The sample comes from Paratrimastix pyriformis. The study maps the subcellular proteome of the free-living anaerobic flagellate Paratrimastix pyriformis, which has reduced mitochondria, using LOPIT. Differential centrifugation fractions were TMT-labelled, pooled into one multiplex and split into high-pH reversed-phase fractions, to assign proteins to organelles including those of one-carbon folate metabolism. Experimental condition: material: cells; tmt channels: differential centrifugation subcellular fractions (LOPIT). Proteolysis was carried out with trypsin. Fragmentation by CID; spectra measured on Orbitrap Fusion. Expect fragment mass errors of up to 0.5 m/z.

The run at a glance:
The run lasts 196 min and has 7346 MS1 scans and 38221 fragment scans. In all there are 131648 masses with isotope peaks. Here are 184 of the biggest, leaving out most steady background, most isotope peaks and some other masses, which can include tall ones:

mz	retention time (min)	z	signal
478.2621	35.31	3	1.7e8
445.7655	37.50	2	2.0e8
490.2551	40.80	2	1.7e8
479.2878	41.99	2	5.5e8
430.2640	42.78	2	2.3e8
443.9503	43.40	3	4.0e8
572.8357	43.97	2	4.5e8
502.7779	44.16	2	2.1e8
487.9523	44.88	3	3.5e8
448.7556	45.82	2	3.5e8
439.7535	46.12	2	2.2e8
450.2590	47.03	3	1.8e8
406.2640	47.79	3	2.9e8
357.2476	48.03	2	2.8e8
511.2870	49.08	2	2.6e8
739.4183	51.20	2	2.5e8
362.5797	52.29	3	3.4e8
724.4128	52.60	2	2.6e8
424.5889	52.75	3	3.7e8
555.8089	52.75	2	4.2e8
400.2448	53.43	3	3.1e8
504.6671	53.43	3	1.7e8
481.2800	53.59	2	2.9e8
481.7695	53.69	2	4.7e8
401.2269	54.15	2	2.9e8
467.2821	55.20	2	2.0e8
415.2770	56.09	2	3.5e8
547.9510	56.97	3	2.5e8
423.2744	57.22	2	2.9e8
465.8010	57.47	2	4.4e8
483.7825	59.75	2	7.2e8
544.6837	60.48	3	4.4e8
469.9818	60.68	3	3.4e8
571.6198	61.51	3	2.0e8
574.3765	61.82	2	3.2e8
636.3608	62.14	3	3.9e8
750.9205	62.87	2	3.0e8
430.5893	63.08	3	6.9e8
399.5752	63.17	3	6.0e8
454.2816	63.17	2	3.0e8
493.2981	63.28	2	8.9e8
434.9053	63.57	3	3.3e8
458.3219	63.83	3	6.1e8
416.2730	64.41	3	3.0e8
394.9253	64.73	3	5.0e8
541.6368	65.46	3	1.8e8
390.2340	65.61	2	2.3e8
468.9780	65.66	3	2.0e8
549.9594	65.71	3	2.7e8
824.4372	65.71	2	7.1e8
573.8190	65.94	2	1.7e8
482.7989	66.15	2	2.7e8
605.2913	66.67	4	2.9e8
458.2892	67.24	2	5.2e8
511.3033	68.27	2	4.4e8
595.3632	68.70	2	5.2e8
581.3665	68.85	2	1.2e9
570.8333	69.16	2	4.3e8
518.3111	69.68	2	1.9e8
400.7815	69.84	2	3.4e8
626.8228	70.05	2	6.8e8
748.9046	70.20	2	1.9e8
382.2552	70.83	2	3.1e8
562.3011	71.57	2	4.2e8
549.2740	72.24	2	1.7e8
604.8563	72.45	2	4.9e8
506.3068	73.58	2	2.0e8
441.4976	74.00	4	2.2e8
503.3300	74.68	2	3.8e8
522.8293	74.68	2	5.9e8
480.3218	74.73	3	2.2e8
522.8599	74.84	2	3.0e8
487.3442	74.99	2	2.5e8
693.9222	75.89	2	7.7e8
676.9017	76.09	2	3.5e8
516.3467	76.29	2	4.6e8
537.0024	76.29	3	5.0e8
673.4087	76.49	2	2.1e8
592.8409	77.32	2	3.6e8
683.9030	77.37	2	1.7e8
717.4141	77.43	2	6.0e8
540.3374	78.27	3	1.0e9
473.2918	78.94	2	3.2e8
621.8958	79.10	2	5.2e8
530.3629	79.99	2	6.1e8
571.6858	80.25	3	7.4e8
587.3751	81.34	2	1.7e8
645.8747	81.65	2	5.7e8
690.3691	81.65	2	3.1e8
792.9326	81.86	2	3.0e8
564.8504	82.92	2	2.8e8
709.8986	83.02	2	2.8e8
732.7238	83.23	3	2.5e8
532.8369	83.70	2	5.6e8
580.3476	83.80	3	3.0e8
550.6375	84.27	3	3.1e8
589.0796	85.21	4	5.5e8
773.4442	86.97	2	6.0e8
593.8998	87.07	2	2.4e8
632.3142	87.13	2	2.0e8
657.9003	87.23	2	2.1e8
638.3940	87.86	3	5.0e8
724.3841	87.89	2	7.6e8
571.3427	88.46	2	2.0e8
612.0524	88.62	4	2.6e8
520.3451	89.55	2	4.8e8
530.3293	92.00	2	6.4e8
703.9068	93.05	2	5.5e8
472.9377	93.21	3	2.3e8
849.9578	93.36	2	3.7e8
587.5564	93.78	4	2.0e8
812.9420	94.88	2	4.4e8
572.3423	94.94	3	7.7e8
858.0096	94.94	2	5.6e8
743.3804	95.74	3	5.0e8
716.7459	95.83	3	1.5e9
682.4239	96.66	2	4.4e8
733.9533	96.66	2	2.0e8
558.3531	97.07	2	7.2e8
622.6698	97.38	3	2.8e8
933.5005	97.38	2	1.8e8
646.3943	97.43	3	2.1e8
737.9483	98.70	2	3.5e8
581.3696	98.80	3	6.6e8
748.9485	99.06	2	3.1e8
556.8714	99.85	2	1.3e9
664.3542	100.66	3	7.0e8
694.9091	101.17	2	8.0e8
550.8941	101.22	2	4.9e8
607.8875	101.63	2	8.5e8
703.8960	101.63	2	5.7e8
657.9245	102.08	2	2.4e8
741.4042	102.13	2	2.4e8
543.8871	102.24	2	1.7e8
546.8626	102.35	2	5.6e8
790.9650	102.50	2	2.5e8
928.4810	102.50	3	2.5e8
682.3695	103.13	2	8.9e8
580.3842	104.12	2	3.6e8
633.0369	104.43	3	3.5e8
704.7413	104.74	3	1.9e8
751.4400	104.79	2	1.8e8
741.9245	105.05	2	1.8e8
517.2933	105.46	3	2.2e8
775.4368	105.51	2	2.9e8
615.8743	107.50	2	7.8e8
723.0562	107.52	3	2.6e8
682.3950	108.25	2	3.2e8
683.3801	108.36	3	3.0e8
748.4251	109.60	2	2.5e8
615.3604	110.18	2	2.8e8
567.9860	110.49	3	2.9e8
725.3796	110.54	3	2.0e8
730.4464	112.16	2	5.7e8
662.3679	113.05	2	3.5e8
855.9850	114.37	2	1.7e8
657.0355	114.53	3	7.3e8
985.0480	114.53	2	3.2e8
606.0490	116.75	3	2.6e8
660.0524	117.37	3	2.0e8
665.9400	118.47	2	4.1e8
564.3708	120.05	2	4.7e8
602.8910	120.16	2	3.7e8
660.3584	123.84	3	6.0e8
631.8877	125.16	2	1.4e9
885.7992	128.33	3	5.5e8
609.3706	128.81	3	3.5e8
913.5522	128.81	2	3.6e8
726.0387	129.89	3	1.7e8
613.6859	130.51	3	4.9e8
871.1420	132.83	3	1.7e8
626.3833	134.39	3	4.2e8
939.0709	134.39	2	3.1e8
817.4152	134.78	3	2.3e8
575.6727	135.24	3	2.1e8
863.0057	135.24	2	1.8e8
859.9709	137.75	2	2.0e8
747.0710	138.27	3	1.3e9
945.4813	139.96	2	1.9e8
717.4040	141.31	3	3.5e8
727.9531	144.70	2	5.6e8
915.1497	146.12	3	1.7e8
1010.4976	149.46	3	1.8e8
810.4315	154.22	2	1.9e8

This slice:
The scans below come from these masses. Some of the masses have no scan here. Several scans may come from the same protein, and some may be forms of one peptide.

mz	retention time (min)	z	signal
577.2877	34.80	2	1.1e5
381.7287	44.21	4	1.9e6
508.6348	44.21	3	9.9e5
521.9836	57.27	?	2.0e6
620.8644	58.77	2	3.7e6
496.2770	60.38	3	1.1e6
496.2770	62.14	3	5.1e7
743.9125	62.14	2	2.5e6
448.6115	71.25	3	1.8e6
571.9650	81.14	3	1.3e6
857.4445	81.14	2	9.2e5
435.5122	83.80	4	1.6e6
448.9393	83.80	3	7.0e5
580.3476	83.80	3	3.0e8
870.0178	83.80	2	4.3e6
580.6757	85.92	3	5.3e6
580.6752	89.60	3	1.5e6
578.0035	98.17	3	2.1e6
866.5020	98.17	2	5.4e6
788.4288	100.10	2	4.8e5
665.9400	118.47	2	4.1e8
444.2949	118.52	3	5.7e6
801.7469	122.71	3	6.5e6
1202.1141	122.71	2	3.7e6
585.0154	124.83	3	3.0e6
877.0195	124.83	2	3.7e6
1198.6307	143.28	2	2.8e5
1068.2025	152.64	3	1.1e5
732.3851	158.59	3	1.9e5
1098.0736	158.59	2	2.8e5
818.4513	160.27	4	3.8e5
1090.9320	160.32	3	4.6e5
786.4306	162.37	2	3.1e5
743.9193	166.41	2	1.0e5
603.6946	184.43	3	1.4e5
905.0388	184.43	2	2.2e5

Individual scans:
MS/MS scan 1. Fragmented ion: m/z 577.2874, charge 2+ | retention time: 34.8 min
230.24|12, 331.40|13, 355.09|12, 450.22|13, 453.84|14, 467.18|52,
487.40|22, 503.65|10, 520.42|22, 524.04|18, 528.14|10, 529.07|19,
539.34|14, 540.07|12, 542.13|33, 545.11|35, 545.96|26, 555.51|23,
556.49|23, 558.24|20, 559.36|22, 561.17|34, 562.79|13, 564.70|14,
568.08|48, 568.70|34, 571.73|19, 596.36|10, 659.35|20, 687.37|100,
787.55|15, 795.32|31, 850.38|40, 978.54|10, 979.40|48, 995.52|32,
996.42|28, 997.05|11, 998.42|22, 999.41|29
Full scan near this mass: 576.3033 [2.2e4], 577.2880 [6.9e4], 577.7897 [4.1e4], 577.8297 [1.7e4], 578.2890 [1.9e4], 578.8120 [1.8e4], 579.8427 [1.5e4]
Top candidate: [TMT6plex]-EQAEYER
Estimated probability: 0.90
Protein: DDRGK domain (PAPYR_3674, A0ABQ8UM71)
Peak assignments: y3-NH3 450.22, y3 467.18, b3 558.24, prec-H2O++ 568.08, y4 596.36, a4 659.35, b4 687.37, y6 795.32, b5 850.38, b6 979.40

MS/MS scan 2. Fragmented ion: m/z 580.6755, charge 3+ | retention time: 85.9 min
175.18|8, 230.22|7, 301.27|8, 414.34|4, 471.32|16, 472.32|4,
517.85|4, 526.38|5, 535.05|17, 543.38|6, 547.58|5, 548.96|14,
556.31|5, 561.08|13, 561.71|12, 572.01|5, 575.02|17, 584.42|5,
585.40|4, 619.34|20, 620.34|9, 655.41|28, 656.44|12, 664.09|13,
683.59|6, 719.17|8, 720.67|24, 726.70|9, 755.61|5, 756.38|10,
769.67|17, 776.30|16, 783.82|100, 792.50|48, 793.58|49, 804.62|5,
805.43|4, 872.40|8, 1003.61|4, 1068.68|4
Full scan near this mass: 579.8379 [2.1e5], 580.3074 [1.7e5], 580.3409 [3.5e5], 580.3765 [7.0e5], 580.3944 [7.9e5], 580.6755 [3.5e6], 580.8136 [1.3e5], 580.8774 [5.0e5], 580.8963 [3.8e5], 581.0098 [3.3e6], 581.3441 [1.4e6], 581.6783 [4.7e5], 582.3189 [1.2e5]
Top candidate: [TMT6plex]-ALGLAPVNRPFAQ[Deamidated]R
Estimated probability: 0.95
Protein: Acetyl-CoA synthetase (PAPYR_1269, A0ABQ8UX06)
Peak assignments: y1 175.18, b1 301.27, b2 414.34, b3 471.32, b3 isotope 472.32, y9-NH3++ 535.05, y9++ 543.38, b9++ 561.71, prec-H2O+++ 575.02, b4 584.42, y5 619.34, y5 isotope 620.34, b5 655.41, b5 isotope 656.44, y12++ 664.09, b11++ 683.59, b12++ 719.17, y13++ 720.67, b13++ 783.82, y9-NH3 1068.68

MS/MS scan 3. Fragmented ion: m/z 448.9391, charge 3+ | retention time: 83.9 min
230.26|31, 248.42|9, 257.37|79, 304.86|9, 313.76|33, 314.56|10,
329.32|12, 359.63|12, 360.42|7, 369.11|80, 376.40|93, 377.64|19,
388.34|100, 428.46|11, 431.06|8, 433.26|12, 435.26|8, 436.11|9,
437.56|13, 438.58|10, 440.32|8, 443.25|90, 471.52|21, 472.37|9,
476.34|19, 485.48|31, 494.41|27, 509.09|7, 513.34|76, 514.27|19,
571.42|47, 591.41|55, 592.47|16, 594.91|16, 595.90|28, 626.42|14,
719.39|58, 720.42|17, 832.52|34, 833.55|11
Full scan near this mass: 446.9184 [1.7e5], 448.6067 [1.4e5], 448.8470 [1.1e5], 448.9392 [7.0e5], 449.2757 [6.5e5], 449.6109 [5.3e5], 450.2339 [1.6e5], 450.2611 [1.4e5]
Top candidate: [TMT6plex]-VFN[Deamidated]QLHK[TMT6plex]
Estimated probability: 0.98
Protein: Acetyl-CoA synthetase (PAPYR_1269, A0ABQ8UX06)
Peak assignments: y2++ 257.37, y3++ 313.76, b1 329.32, y1 376.40, y5++ 435.26, prec-H2O+++ 443.25, b2 476.34, b6++ 485.48, y6++ 509.09, y2 513.34, y2 isotope 514.27, b3 591.41, b3 isotope 592.47, y3 626.42, b4 719.39, b4 isotope 720.42, b5 832.52, b5 isotope 833.55

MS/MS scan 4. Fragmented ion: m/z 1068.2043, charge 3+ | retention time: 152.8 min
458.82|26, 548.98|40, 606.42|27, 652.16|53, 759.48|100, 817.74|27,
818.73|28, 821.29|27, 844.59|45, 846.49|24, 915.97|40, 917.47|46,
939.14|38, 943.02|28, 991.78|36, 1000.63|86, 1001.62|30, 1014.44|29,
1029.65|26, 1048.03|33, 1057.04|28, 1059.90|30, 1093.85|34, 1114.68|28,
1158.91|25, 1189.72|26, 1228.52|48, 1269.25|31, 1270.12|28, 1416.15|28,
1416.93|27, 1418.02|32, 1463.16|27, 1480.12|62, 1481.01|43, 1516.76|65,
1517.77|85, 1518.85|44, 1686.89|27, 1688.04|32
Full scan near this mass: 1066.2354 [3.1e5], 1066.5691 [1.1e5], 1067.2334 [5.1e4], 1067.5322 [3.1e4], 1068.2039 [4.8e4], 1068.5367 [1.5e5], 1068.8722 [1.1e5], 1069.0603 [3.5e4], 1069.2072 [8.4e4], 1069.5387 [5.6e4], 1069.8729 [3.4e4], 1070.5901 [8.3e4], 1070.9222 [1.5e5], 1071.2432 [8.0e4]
Top candidate: [TMT6plex]-DANTDAVLC[Carbamidomethyl]ILTPQDMTNPTATAEAIAR
Estimated probability: 0.90
Protein: Acetyl-CoA synthetase (PAPYR_1269, A0ABQ8UX06)
Peak assignments: b7++ 458.82, y10 1000.63, y10 isotope 1001.62, b8 1029.65, y11 1114.68, b9 1189.72, b12 1516.76, y16 1686.89, y16 isotope 1688.04

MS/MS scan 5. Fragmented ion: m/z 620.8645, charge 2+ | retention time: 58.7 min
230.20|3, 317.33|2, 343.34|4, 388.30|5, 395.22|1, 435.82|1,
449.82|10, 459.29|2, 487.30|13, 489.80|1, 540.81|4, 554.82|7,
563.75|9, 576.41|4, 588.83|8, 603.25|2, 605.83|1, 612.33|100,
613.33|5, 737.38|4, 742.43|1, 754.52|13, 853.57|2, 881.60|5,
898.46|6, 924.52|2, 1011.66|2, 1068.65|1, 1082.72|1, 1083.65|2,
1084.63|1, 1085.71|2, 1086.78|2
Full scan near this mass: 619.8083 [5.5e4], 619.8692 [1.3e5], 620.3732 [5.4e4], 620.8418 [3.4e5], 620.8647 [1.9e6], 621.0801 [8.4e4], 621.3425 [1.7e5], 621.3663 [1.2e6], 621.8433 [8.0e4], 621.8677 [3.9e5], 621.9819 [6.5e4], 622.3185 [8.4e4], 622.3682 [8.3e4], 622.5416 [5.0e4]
Top candidate: [TMT6plex]-SAVPSARPLN
Estimated probability: 0.95
Protein: Acetyl-CoA synthetase (PAPYR_1269, A0ABQ8UX06)
Peak assignments: y3 343.34, b2 388.30, b7++ 449.82, a3 459.29, b3 487.30, prec-H2O++ 612.33, y7-NH3 737.38, y7 754.52, y8 853.57, b7-NH3 881.60, b7 898.46, y9 924.52

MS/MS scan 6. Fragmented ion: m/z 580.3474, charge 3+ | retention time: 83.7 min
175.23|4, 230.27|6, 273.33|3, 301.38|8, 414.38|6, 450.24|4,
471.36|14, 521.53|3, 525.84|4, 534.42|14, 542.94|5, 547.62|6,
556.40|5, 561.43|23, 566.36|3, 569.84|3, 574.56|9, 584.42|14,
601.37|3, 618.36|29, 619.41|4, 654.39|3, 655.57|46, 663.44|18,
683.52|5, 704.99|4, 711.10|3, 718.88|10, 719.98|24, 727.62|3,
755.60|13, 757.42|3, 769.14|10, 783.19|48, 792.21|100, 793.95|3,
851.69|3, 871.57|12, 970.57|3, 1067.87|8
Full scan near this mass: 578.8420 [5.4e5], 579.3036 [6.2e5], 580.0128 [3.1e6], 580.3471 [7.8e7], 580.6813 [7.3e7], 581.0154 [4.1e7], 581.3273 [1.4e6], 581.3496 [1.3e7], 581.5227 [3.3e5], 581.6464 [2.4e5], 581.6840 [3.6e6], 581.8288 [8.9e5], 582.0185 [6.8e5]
Relative to scan 2, this peptide measures about 0.98 Da lighter. The peaks in common include scan 2's b3, b4, b5, b9++, b11++, b12++, y1 and y9++.
Top candidate: [TMT6plex]-ALGLAPVNRPFAQR
Estimated probability: 0.99
Protein: Acetyl-CoA synthetase (PAPYR_1269, A0ABQ8UX06)
Peak assignments: y1 175.23, a1 273.33, b1 301.38, b2 414.38, b3 471.36, y9++ 542.94, b9++ 561.43, prec-H2O+++ 574.56, b4 584.42, y5 618.36, y5 isotope 619.41, b5 655.57, y12++ 663.44, b11++ 683.52, b12++ 718.88, y13++ 719.98, y6-NH3 757.42, b13++ 783.19, b7 851.69, y7-NH3 871.57, y8-NH3 970.57

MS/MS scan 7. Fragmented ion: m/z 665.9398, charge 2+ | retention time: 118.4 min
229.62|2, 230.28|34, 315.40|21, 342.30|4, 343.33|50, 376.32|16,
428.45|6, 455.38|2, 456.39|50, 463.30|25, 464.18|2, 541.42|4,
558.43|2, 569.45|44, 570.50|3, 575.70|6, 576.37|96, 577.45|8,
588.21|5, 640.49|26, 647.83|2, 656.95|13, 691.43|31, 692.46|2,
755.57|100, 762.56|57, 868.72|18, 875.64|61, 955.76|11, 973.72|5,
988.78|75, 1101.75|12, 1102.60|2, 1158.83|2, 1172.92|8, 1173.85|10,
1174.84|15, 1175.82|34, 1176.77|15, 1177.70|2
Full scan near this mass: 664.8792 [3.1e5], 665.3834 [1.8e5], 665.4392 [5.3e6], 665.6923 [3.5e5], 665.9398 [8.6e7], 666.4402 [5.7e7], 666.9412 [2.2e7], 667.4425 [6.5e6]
Top candidate: [TMT6plex]-IILADLSK[TMT6plex]
Estimated probability: 0.99
Protein: Acetyl-CoA synthetase (PAPYR_1269, A0ABQ8UX06)
Peak assignments: a1 315.40, b1 343.33, y1 376.32, a2 428.45, b2 456.39, y2 463.30, y2 isotope 464.18, a3 541.42, y3-H2O 558.43, b3 569.45, b3 isotope 570.50, y3 576.37, y3 isotope 577.45, b4 640.49, prec-H2O++ 656.95, y4 691.43, y4 isotope 692.46, b5 755.57, y5 762.56, b6 868.72, y6 875.64, b7 955.76, y7 988.78

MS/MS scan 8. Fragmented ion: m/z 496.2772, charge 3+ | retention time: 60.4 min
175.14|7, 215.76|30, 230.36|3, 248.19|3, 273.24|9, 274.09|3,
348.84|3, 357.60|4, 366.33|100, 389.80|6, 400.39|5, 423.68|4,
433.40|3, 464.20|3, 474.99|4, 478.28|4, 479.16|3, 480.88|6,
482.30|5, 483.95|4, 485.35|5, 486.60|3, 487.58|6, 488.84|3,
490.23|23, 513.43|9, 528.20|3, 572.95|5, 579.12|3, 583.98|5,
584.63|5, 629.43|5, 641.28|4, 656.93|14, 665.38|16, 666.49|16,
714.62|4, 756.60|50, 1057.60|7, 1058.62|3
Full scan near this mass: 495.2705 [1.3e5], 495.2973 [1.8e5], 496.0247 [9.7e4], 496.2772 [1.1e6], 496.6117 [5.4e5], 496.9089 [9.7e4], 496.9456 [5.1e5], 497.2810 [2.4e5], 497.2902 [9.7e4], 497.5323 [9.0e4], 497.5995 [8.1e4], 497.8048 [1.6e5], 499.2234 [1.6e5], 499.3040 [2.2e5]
Top candidate: [TMT6plex]-LGLQN[Deamidated]GEDVRR
Estimated probability: 0.99
Protein: Acetyl-CoA synthetase (PAPYR_1269, A0ABQ8UX06)
Peak assignments: y1 175.14, y3++ 215.76, y4++ 273.24, y6++ 366.33, b2 400.39, y7++ 423.68, a3 485.35, prec-H2O+++ 490.23, b3 513.43, y10++ 572.95, b10++ 656.93, b5 756.60, b8 1057.60, b8 isotope 1058.62

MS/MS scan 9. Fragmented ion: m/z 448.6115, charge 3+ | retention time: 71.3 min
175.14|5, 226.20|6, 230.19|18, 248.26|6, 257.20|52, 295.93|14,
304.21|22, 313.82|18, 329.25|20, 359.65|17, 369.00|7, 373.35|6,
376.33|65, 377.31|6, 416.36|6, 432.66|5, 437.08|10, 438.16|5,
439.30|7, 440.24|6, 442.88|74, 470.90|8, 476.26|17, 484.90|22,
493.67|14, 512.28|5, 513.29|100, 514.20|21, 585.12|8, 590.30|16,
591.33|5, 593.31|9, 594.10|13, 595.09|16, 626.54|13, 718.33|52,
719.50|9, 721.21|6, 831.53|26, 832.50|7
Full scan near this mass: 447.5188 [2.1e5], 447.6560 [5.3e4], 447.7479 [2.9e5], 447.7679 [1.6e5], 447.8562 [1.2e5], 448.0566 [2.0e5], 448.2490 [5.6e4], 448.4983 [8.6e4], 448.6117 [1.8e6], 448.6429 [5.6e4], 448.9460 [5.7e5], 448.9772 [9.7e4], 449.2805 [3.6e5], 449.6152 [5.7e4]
Compared with scan 3, this peptide measures about 0.98 Da lighter. Recurring here: scan 3's b1, b2, y1, y2, y2++, y3 and y3++.
Top candidate: [TMT6plex]-VFNQLHK[TMT6plex]
Estimated probability: 0.99
Protein: Acetyl-CoA synthetase (PAPYR_1269, A0ABQ8UX06)
Peak assignments: y2++ 257.20, y3++ 313.82, b1 329.25, b4++ 359.65, y1 376.33, y1 isotope 377.31, b5++ 416.36, prec-H2O+++ 442.88, b2 476.26, b6++ 484.90, y2 513.29, y2 isotope 514.20, b3 590.30, b3 isotope 591.33, y3 626.54, b4 718.33, b4 isotope 719.50, b5 831.53, b5 isotope 832.50

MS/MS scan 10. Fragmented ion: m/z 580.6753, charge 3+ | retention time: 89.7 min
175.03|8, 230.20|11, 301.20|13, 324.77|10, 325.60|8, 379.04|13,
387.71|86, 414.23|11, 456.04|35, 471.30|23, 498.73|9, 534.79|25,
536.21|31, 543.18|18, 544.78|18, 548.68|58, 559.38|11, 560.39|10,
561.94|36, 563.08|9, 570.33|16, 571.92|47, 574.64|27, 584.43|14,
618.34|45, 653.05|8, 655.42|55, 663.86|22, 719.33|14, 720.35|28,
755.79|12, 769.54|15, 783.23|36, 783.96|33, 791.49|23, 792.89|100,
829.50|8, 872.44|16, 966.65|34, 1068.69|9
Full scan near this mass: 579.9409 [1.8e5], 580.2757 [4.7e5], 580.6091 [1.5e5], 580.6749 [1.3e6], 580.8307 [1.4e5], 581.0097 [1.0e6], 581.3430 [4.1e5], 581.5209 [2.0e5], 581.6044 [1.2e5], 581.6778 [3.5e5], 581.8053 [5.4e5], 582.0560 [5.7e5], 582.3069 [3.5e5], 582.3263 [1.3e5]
The same precursor as scan 2, but 4 min later. A modification may sit on another residue here, which would move the fragments between the two sites. The peaks in common include scan 2's b4, b5, b9++, b12++, y1, y9++, y12++ and y13++.
Top candidate: [TMT6plex]-ALGLAPVN[Deamidated]RPFAQR
Estimated probability: 0.99
Protein: Acetyl-CoA synthetase (PAPYR_1269, A0ABQ8UX06)
Peak assignments: y1 175.03, b1 301.20, y6++ 387.71, b2 414.23, b3 471.30, y9++ 543.18, b9++ 561.94, prec-H2O+++ 574.64, b4 584.43, y5 618.34, b5 655.42, y12++ 663.86, b12++ 719.33, y13++ 720.35, b13++ 783.23, y7-NH3 872.44, b8 966.65

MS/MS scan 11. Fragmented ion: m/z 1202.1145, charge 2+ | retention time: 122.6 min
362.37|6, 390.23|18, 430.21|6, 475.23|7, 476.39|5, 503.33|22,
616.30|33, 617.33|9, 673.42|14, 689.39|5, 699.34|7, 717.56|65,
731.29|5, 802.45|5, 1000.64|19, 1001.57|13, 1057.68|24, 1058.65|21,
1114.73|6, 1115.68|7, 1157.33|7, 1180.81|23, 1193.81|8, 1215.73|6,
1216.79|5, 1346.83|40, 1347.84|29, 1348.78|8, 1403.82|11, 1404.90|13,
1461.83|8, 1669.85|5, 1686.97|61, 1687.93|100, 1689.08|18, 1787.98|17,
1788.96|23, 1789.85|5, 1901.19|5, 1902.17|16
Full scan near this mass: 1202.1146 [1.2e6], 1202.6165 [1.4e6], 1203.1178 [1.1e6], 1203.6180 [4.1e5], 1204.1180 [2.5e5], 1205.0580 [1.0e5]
Compared with scan 4, this peptide measures about 799.38 Da lighter. Recurring here: scan 4's y10, y11 and y16. Shifted by that mass: scan 4's b9 to 390.23 (b1 here), b12 to 717.56 (b4 here).
Top candidate: [TMT6plex]-C[Carbamidomethyl]ILTPQDMTNPTATAEAIAR
Estimated probability: 0.99
Protein: Acetyl-CoA synthetase (PAPYR_1269, A0ABQ8UX06)
Peak assignments: a1 362.37, b1 390.23, y4 430.21, b2 503.33, b3 616.30, b3 isotope 617.33, a4 689.39, b4 717.56, y8 802.45, y10 1000.64, y10 isotope 1001.57, b7 1057.68, b7 isotope 1058.65, y11 1114.73, y12 1215.73, y12 isotope 1216.79, y13 1346.83, y13 isotope 1347.84, b10 1403.82, y14 1461.83, y16-NH3 1669.85, y16 1686.97, y17 1787.98, y17 isotope 1788.96, y18 1901.19

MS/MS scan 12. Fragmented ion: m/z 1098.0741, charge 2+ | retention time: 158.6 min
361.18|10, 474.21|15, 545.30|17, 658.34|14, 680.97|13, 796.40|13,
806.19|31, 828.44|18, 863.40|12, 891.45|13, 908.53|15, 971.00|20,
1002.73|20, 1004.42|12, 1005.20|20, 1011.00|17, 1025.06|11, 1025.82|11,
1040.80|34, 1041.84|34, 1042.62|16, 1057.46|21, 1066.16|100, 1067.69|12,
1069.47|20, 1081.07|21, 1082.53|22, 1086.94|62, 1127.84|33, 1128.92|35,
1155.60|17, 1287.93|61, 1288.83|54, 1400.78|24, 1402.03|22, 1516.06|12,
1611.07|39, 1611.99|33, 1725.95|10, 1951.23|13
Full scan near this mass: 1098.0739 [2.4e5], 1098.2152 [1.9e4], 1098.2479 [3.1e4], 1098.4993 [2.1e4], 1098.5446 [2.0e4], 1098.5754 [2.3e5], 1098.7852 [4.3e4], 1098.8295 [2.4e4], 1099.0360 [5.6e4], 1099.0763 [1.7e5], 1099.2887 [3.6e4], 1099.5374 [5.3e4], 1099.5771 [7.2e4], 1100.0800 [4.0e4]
Top candidate: ELDINPLLC[Carbamidomethyl]SPDGILALDAR
Estimated probability: 0.99
Protein: Acetyl-CoA synthetase (PAPYR_1269, A0ABQ8UX06)
Peak assignments: y3 361.18, y4 474.21, y5 545.30, y6 658.34, y15++ 806.19, y8 828.44, y16++ 863.40, b8-NH3 891.45, b8 908.53, y10 1040.80, y11 1127.84, b10 1155.60, y12 1287.93, y12 isotope 1288.83, y13 1400.78, y15 1611.07, y15 isotope 1611.99

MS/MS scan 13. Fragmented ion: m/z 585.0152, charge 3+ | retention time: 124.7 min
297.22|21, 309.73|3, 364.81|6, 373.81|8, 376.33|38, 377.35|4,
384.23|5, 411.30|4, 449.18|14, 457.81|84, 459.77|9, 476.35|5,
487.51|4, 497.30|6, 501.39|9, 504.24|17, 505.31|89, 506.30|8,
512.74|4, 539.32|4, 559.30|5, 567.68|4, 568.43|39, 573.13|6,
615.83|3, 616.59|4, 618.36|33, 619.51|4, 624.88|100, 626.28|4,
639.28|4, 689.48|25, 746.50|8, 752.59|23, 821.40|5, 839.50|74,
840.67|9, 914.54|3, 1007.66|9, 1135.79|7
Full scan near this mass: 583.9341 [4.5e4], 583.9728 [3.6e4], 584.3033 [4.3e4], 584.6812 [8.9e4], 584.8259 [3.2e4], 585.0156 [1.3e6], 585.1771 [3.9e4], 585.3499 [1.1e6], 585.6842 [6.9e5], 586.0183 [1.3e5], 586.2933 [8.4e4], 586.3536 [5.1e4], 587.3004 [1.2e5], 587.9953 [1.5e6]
Top candidate: [TMT6plex]-FVYLSPAQLEK[TMT6plex]
Estimated probability: 0.99
Protein: DDRGK domain (PAPYR_3674, A0ABQ8UM71)
Peak assignments: y3++ 309.73, y4++ 373.81, y1 376.33, b5-H2O++ 411.30, y6-H2O++ or y6-NH3++ 449.18, y6++ 457.81, b6-H2O++ 459.77, b2 476.35, y7++ 501.39, b7++ 504.24, y2 505.31, y2 isotope 506.30, b8++ 568.43, y3 618.36, y3 isotope 619.51, b9++ 624.88, y4 746.50, b4 752.59, b5 839.50, b5 isotope 840.67, y6 914.54, b7 1007.66, b8 1135.79

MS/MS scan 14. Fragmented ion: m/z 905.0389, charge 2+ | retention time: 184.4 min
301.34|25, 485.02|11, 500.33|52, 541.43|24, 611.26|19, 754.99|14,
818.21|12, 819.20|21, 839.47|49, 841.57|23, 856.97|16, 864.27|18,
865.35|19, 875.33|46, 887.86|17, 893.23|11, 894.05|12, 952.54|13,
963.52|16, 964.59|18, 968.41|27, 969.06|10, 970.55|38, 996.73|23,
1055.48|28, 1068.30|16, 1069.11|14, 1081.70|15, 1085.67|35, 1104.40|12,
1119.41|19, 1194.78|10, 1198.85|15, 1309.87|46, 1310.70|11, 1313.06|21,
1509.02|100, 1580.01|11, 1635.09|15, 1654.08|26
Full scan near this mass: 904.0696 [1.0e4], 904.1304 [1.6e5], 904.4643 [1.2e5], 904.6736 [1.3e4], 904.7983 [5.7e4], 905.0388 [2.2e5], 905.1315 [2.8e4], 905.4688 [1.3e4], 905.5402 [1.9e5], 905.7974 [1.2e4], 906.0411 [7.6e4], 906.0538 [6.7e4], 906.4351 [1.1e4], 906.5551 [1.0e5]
Top candidate: [TMT6plex]-APVNIDQ[Deamidated]LIDVILR
Estimated probability: 0.99
Protein: Acetyl-CoA synthetase (PAPYR_1269, A0ABQ8UX06)
Peak assignments: b1 301.34, y4 500.33, b4 611.26, y13++ 754.99, b6 839.47, y7 841.57, y8-H2O 952.54, b7 968.41, y8 970.55, b8 1081.70, y9 1085.67, b9 1194.78, y10 1198.85, b10 1309.87, b10 isotope 1310.70, y13 1509.02, b13 1635.09

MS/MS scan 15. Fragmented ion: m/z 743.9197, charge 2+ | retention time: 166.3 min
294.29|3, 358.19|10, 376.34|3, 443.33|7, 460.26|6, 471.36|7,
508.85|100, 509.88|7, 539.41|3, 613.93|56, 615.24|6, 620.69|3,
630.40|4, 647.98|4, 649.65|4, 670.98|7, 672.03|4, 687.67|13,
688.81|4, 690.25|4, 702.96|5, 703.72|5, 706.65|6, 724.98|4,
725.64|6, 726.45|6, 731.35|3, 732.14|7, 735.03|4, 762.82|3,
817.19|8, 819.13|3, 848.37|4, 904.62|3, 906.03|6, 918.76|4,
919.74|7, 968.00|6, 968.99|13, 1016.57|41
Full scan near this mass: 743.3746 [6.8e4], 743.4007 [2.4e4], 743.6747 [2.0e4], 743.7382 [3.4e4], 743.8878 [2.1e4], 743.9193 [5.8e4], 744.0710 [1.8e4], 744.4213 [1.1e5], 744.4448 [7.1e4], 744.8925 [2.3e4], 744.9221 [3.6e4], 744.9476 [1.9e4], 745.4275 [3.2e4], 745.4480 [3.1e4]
Top candidate: [Acetyl]-AFPLPPPWYK[TMT6plex]
Estimated probability: 0.99
Protein: Mediator of RNA polymerase II transcription subunit 7 (PAPYR_6138, A0ABQ8UIY9)
Peak assignments: b3 358.19, y1 376.34, a4 443.33, b4 471.36, y6++ 508.85, y2 539.41, y8++ 613.93, y9++ 687.67, y3 725.64, prec-H2O++ 735.03, y6 1016.57

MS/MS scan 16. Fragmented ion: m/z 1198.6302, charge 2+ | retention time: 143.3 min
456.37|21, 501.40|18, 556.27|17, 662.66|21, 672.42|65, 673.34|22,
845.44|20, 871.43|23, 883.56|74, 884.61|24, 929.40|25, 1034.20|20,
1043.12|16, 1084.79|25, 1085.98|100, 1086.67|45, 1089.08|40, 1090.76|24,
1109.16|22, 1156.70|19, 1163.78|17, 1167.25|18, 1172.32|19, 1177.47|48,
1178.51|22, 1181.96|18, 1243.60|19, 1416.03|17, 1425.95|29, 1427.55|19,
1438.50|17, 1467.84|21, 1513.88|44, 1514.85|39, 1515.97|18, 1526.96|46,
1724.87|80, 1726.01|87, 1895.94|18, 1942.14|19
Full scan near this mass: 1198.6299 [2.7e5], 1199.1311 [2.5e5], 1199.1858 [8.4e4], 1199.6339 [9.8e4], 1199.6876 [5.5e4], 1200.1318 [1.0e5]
Top candidate: [TMT6plex]-LLSEPC[Carbamidomethyl]PEC[Carbamidomethyl]VVPGLDLAAAR
Estimated probability: 0.90
Protein: Acetyl-CoA synthetase (PAPYR_1269, A0ABQ8UX06)
Peak assignments: b2 456.37, y5 501.40, b4 672.42, b4 isotope 673.34, y9 883.56, y9 isotope 884.61, b6 929.40, y14 1467.84, b11 1513.88, b11 isotope 1514.85, y16 1724.87, y16 isotope 1726.01, b15 1895.94

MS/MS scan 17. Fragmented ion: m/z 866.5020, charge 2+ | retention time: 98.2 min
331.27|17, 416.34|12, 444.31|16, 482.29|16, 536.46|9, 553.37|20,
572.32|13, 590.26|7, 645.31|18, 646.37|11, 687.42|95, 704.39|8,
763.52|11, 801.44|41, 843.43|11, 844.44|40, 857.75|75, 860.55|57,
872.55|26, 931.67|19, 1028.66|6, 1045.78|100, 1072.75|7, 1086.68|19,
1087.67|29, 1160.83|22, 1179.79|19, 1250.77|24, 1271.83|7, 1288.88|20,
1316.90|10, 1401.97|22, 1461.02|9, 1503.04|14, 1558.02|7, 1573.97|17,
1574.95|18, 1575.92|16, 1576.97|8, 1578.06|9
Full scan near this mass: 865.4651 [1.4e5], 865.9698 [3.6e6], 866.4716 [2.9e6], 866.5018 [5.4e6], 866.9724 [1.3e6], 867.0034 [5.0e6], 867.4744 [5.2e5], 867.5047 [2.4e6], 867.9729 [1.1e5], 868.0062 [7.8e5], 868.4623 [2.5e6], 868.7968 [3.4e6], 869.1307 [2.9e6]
Top candidate: [TMT6plex]-TIQDNAPPIAPIPR
Estimated probability: 0.99
Protein: DDRGK domain (PAPYR_3674, A0ABQ8UM71)
Peak assignments: b1 331.27, a2 416.34, b2 444.31, y4 482.29, y5-NH3 536.46, y5 553.37, b3 572.32, y12++ 645.31, b4 687.42, y7 763.52, b5 801.44, y8-NH3 843.43, a6 844.44, prec-H2O++ 857.75, y8 860.55, b6 872.55, y9 931.67, y10-NH3 1028.66, y10 1045.78, y11 1160.83, b9 1179.79, b10 1250.77, y12-NH3 1271.83, y12 1288.88, y13 1401.97, b12 1461.02, b13 1558.02

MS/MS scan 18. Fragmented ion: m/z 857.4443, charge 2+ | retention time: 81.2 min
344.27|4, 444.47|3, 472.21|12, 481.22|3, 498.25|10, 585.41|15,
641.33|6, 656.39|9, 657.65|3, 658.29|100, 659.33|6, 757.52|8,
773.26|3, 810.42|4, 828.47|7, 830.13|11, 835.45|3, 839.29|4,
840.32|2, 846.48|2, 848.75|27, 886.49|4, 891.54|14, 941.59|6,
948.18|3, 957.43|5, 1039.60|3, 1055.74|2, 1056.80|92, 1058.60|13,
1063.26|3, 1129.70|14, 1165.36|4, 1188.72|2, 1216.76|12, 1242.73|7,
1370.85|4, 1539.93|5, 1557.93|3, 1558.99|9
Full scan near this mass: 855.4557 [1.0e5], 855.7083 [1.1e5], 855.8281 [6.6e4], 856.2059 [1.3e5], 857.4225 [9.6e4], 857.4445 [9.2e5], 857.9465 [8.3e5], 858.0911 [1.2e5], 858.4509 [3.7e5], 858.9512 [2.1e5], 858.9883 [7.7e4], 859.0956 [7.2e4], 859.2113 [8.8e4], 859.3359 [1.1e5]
Top candidate: [TMT6plex]-NQLATALDC[Carbamidomethyl]PPER
Estimated probability: 0.99
Protein: UBA domain-containing protein (PAPYR_6533, A0ABQ8UF44)
Peak assignments: b1 344.27, a2 444.47, b2 472.21, y4-NH3 481.22, y4 498.25, b3 585.41, y5-NH3 641.33, b4 656.39, y5 658.29, y5 isotope 659.33, b5 757.52, y6 773.26, b6-H2O 810.42, b6 828.47, prec-H2O++ 848.75, y7 886.49, b7 941.59, y8 957.43, b8-NH3 1039.60, b8 1056.80, y9 1058.60, y10 1129.70, a9 1188.72, b9 1216.76, y11 1242.73, y12 1370.85, b12 1539.93

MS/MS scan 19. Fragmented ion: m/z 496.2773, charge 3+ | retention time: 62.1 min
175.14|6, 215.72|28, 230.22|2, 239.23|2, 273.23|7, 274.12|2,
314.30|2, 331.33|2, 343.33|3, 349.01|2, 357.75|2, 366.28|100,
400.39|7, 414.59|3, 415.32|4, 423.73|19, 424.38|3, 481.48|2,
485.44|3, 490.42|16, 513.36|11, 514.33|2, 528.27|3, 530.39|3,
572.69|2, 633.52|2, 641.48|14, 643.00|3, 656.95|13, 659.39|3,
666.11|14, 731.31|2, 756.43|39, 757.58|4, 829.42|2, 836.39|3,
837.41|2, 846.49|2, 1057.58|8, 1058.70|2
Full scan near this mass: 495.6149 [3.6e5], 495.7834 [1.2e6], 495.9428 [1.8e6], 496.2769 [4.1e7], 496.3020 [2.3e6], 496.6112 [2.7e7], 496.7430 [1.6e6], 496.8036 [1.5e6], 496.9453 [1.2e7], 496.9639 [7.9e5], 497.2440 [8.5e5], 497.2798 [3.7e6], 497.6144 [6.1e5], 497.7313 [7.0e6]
Same precursor as scan 8, but 2 min later. Recurring here: that scan's b8, b10++, y1, y3++, y4++, y6++, y7++ and y10++.
Top candidate: [TMT6plex]-LGLQN[Deamidated]GEDVRR
Estimated probability: 0.99
Protein: Acetyl-CoA synthetase (PAPYR_1269, A0ABQ8UX06)
Peak assignments: y1 175.14, y3++ 215.72, y4++ 273.23, b1 343.33, y6++ 366.28, b2 400.39, y7++ 423.73, a3 485.44, prec-H2O+++ 490.42, b3 513.36, b3 isotope 514.33, y4-NH3 528.27, y10++ 572.69, b4 641.48, b10++ 656.95, b5 756.43, b5 isotope 757.58, y7-NH3 829.42, y7 846.49, b8 1057.58, b8 isotope 1058.70

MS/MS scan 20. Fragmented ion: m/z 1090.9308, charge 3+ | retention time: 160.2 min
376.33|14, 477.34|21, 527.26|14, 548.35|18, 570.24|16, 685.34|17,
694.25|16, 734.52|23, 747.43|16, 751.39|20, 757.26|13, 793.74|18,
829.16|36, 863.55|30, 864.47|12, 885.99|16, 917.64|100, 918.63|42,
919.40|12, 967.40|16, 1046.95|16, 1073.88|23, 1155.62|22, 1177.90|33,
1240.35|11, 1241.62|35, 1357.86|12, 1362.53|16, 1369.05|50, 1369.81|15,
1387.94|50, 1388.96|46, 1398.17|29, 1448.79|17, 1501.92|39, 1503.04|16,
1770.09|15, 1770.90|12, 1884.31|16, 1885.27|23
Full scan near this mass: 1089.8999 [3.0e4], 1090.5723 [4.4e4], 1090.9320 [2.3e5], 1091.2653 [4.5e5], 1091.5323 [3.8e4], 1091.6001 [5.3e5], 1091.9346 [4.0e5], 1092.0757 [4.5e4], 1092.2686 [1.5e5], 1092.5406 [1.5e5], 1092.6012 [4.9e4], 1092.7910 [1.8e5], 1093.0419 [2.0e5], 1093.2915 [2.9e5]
Top candidate: [TMT6plex]-VLAAYGLPGGQTEVALNPEQAVEWATK[TMT6plex]
Estimated probability: 0.90
Protein: Acetyl-CoA synthetase (PAPYR_1269, A0ABQ8UX06)
Peak assignments: y1 376.33, y2 477.34, y3 548.35, y4 734.52, b5 747.43, y11++ 751.39, b14++ 793.74, b15++ 829.16, y5 863.55, y5 isotope 864.47, b16++ 885.99, b7 917.64, b7 isotope 918.63, b19-H2O++ 1046.95, b21++ 1155.62, y20++ 1177.90, b12 1357.86, b24++ 1362.53, y10 1387.94, y10 isotope 1388.96, b25++ 1398.17, y11 1501.92, y11 isotope 1503.04, b16 1770.09, b16 isotope 1770.90, b17 1884.31

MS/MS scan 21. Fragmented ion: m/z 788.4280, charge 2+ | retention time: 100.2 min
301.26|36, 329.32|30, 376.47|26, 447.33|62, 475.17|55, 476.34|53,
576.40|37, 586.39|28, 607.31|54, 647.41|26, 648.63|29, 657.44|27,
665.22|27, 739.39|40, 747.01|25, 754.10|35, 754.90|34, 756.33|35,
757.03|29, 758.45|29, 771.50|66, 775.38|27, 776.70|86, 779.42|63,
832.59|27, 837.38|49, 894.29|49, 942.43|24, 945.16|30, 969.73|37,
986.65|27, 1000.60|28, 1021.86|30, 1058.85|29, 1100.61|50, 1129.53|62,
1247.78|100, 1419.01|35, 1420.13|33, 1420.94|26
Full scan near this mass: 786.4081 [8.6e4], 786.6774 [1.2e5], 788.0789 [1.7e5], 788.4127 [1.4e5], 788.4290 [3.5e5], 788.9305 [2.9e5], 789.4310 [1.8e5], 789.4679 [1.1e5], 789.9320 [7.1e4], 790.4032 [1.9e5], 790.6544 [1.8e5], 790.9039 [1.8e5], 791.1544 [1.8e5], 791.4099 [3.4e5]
Top candidate: [TMT6plex]-VFMTEYEAK[TMT6plex]
Estimated probability: 0.99
Protein: Acetyl-CoA synthetase (PAPYR_1269, A0ABQ8UX06)
Peak assignments: a1 301.26, b1 329.32, y1 376.47, y2 447.33, y3 576.40, b3 607.31, y4 739.39, prec-H2O++ 779.42, b5 837.38, y6 969.73, b6 1000.60, y7 1100.61, b7 1129.53, y8 1247.78

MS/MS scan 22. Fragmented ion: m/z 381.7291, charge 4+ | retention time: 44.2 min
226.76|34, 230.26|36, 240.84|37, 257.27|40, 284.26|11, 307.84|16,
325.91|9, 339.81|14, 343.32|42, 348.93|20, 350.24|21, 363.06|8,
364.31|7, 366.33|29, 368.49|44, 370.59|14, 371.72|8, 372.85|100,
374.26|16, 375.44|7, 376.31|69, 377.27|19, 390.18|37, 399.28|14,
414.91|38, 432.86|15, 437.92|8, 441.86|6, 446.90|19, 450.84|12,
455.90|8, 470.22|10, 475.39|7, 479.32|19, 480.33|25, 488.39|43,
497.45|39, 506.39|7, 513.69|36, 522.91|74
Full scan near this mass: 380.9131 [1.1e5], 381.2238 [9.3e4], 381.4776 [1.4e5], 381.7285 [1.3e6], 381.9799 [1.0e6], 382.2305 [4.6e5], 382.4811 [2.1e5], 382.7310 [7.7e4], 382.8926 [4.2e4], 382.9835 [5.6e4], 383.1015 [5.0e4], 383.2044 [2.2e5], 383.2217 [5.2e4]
Top candidate: [TMT6plex]-LHSETITHK[TMT6plex]
Estimated probability: 0.99
Protein: Acetyl-CoA synthetase (PAPYR_1269, A0ABQ8UX06)
Peak assignments: b2++ 240.84, b3++ 284.26, y3++ 307.84, b1 343.32, y4++ 364.31, y1 376.31, y1 isotope 377.27, b5++ 399.28, y5++ 414.91, b6++ 455.90, y6++ 479.32, b2 480.33, b7++ 506.39, y7++ 522.91

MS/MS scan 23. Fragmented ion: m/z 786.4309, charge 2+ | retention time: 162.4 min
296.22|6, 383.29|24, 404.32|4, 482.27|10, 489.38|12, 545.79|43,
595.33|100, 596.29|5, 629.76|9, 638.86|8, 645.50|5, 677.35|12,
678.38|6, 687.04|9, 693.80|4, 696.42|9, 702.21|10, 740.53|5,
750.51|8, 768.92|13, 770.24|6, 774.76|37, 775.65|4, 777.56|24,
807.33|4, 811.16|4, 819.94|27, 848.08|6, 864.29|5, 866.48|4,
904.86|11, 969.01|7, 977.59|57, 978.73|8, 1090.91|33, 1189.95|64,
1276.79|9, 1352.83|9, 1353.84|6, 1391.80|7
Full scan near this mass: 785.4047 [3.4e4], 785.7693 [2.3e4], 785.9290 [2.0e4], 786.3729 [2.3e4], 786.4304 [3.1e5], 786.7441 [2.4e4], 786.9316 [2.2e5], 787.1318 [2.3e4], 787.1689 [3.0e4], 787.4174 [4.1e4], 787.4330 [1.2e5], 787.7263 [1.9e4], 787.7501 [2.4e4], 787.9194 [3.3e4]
Top candidate: [TMT6plex]-IFDTTGILVSNY
Estimated probability: 0.99
Protein: UBA domain-containing protein (PAPYR_6533, A0ABQ8UF44)
Peak assignments: y2 296.22, y3 383.29, y4 482.27, y5 595.33, y5 isotope 596.29, prec-H2O++ 777.56, y8 866.48, b7 977.59, b7 isotope 978.73, b9 1189.95, b10 1276.79

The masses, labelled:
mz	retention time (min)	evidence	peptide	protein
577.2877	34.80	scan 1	[TMT6plex]-EQAEYER	DDRGK domain (A0ABQ8UM71)
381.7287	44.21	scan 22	[TMT6plex]-LHSETITHK[TMT6plex]	Acetyl-CoA synthetase (A0ABQ8UX06)
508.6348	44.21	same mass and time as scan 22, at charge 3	[TMT6plex]-LHSETITHK[TMT6plex]	Acetyl-CoA synthetase (A0ABQ8UX06)
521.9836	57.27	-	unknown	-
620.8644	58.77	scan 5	[TMT6plex]-SAVPSARPLN	Acetyl-CoA synthetase (A0ABQ8UX06)
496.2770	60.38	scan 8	[TMT6plex]-LGLQN[Deamidated]GEDVRR	Acetyl-CoA synthetase (A0ABQ8UX06)
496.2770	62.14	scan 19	[TMT6plex]-LGLQN[Deamidated]GEDVRR	Acetyl-CoA synthetase (A0ABQ8UX06)
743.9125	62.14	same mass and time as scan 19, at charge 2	[TMT6plex]-LGLQN[Deamidated]GEDVRR	Acetyl-CoA synthetase (A0ABQ8UX06)
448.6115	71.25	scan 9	[TMT6plex]-VFNQLHK[TMT6plex]	Acetyl-CoA synthetase (A0ABQ8UX06)
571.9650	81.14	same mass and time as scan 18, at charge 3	[TMT6plex]-NQLATALDC[Carbamidomethyl]PPER	UBA domain-containing protein (A0ABQ8UF44)
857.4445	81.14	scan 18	[TMT6plex]-NQLATALDC[Carbamidomethyl]PPER	UBA domain-containing protein (A0ABQ8UF44)
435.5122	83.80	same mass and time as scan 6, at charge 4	[TMT6plex]-ALGLAPVNRPFAQR	Acetyl-CoA synthetase (A0ABQ8UX06)
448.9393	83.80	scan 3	[TMT6plex]-VFN[Deamidated]QLHK[TMT6plex]	Acetyl-CoA synthetase (A0ABQ8UX06)
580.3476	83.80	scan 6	[TMT6plex]-ALGLAPVNRPFAQR	Acetyl-CoA synthetase (A0ABQ8UX06)
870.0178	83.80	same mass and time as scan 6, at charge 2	[TMT6plex]-ALGLAPVNRPFAQR	Acetyl-CoA synthetase (A0ABQ8UX06)
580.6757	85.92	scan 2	[TMT6plex]-ALGLAPVNRPFAQ[Deamidated]R	Acetyl-CoA synthetase (A0ABQ8UX06)
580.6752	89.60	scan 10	[TMT6plex]-ALGLAPVN[Deamidated]RPFAQR	Acetyl-CoA synthetase (A0ABQ8UX06)
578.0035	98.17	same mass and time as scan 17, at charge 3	[TMT6plex]-TIQDNAPPIAPIPR	DDRGK domain (A0ABQ8UM71)
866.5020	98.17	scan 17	[TMT6plex]-TIQDNAPPIAPIPR	DDRGK domain (A0ABQ8UM71)
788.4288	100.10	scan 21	[TMT6plex]-VFMTEYEAK[TMT6plex]	Acetyl-CoA synthetase (A0ABQ8UX06)
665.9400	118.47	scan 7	[TMT6plex]-IILADLSK[TMT6plex]	Acetyl-CoA synthetase (A0ABQ8UX06)
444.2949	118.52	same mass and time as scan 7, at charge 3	[TMT6plex]-IILADLSK[TMT6plex]	Acetyl-CoA synthetase (A0ABQ8UX06)
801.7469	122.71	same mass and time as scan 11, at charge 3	[TMT6plex]-C[Carbamidomethyl]ILTPQDMTNPTATAEAIAR	Acetyl-CoA synthetase (A0ABQ8UX06)
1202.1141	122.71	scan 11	[TMT6plex]-C[Carbamidomethyl]ILTPQDMTNPTATAEAIAR	Acetyl-CoA synthetase (A0ABQ8UX06)
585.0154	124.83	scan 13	[TMT6plex]-FVYLSPAQLEK[TMT6plex]	DDRGK domain (A0ABQ8UM71)
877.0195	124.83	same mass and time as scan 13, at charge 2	[TMT6plex]-FVYLSPAQLEK[TMT6plex]	DDRGK domain (A0ABQ8UM71)
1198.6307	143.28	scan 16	[TMT6plex]-LLSEPC[Carbamidomethyl]PEC[Carbamidomethyl]VVPGLDLAAAR	Acetyl-CoA synthetase (A0ABQ8UX06)
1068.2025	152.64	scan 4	[TMT6plex]-DANTDAVLC[Carbamidomethyl]ILTPQDMTNPTATAEAIAR	Acetyl-CoA synthetase (A0ABQ8UX06)
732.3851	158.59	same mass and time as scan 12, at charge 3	ELDINPLLC[Carbamidomethyl]SPDGILALDAR	Acetyl-CoA synthetase (A0ABQ8UX06)
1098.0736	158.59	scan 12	ELDINPLLC[Carbamidomethyl]SPDGILALDAR	Acetyl-CoA synthetase (A0ABQ8UX06)
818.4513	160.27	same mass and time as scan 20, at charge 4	[TMT6plex]-VLAAYGLPGGQTEVALNPEQAVEWATK[TMT6plex]	Acetyl-CoA synthetase (A0ABQ8UX06)
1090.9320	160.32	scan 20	[TMT6plex]-VLAAYGLPGGQTEVALNPEQAVEWATK[TMT6plex]	Acetyl-CoA synthetase (A0ABQ8UX06)
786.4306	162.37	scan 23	[TMT6plex]-IFDTTGILVSNY	UBA domain-containing protein (A0ABQ8UF44)
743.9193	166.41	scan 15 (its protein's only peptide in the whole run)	[Acetyl]-AFPLPPPWYK[TMT6plex]	Mediator of RNA polymerase II transcription subunit 7 (A0ABQ8UIY9) (rests on one peptide)
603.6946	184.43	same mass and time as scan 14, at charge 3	[TMT6plex]-APVNIDQ[Deamidated]LIDVILR	Acetyl-CoA synthetase (A0ABQ8UX06)
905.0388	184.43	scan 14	[TMT6plex]-APVNIDQ[Deamidated]LIDVILR	Acetyl-CoA synthetase (A0ABQ8UX06)

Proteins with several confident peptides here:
- Scans 1, 13 and 17: 3 peptides of DDRGK domain (PAPYR_3674, A0ABQ8UM71). These scans cover residues 33-46, 175-181 and 256-266 of its 313 residues.
- Scans 2, 3, 4, 5, 6, 7, 8, 9, 10, 11, 12, 14, 16, 19, 20, 21 and 22: 13 peptides of Acetyl-CoA synthetase (PAPYR_1269, A0ABQ8UX06). These scans cover residues 503-530, 576-582, 589-608, 624-632, 634-660, 669-677, 685-695, 760-773, 791-804, 817-844 and 853-862 of its 862 residues.
- Scans 18 and 23: 2 peptides of UBA domain-containing protein (PAPYR_6533, A0ABQ8UF44). These scans cover residues 33-45 and 48-59 of its 552 residues.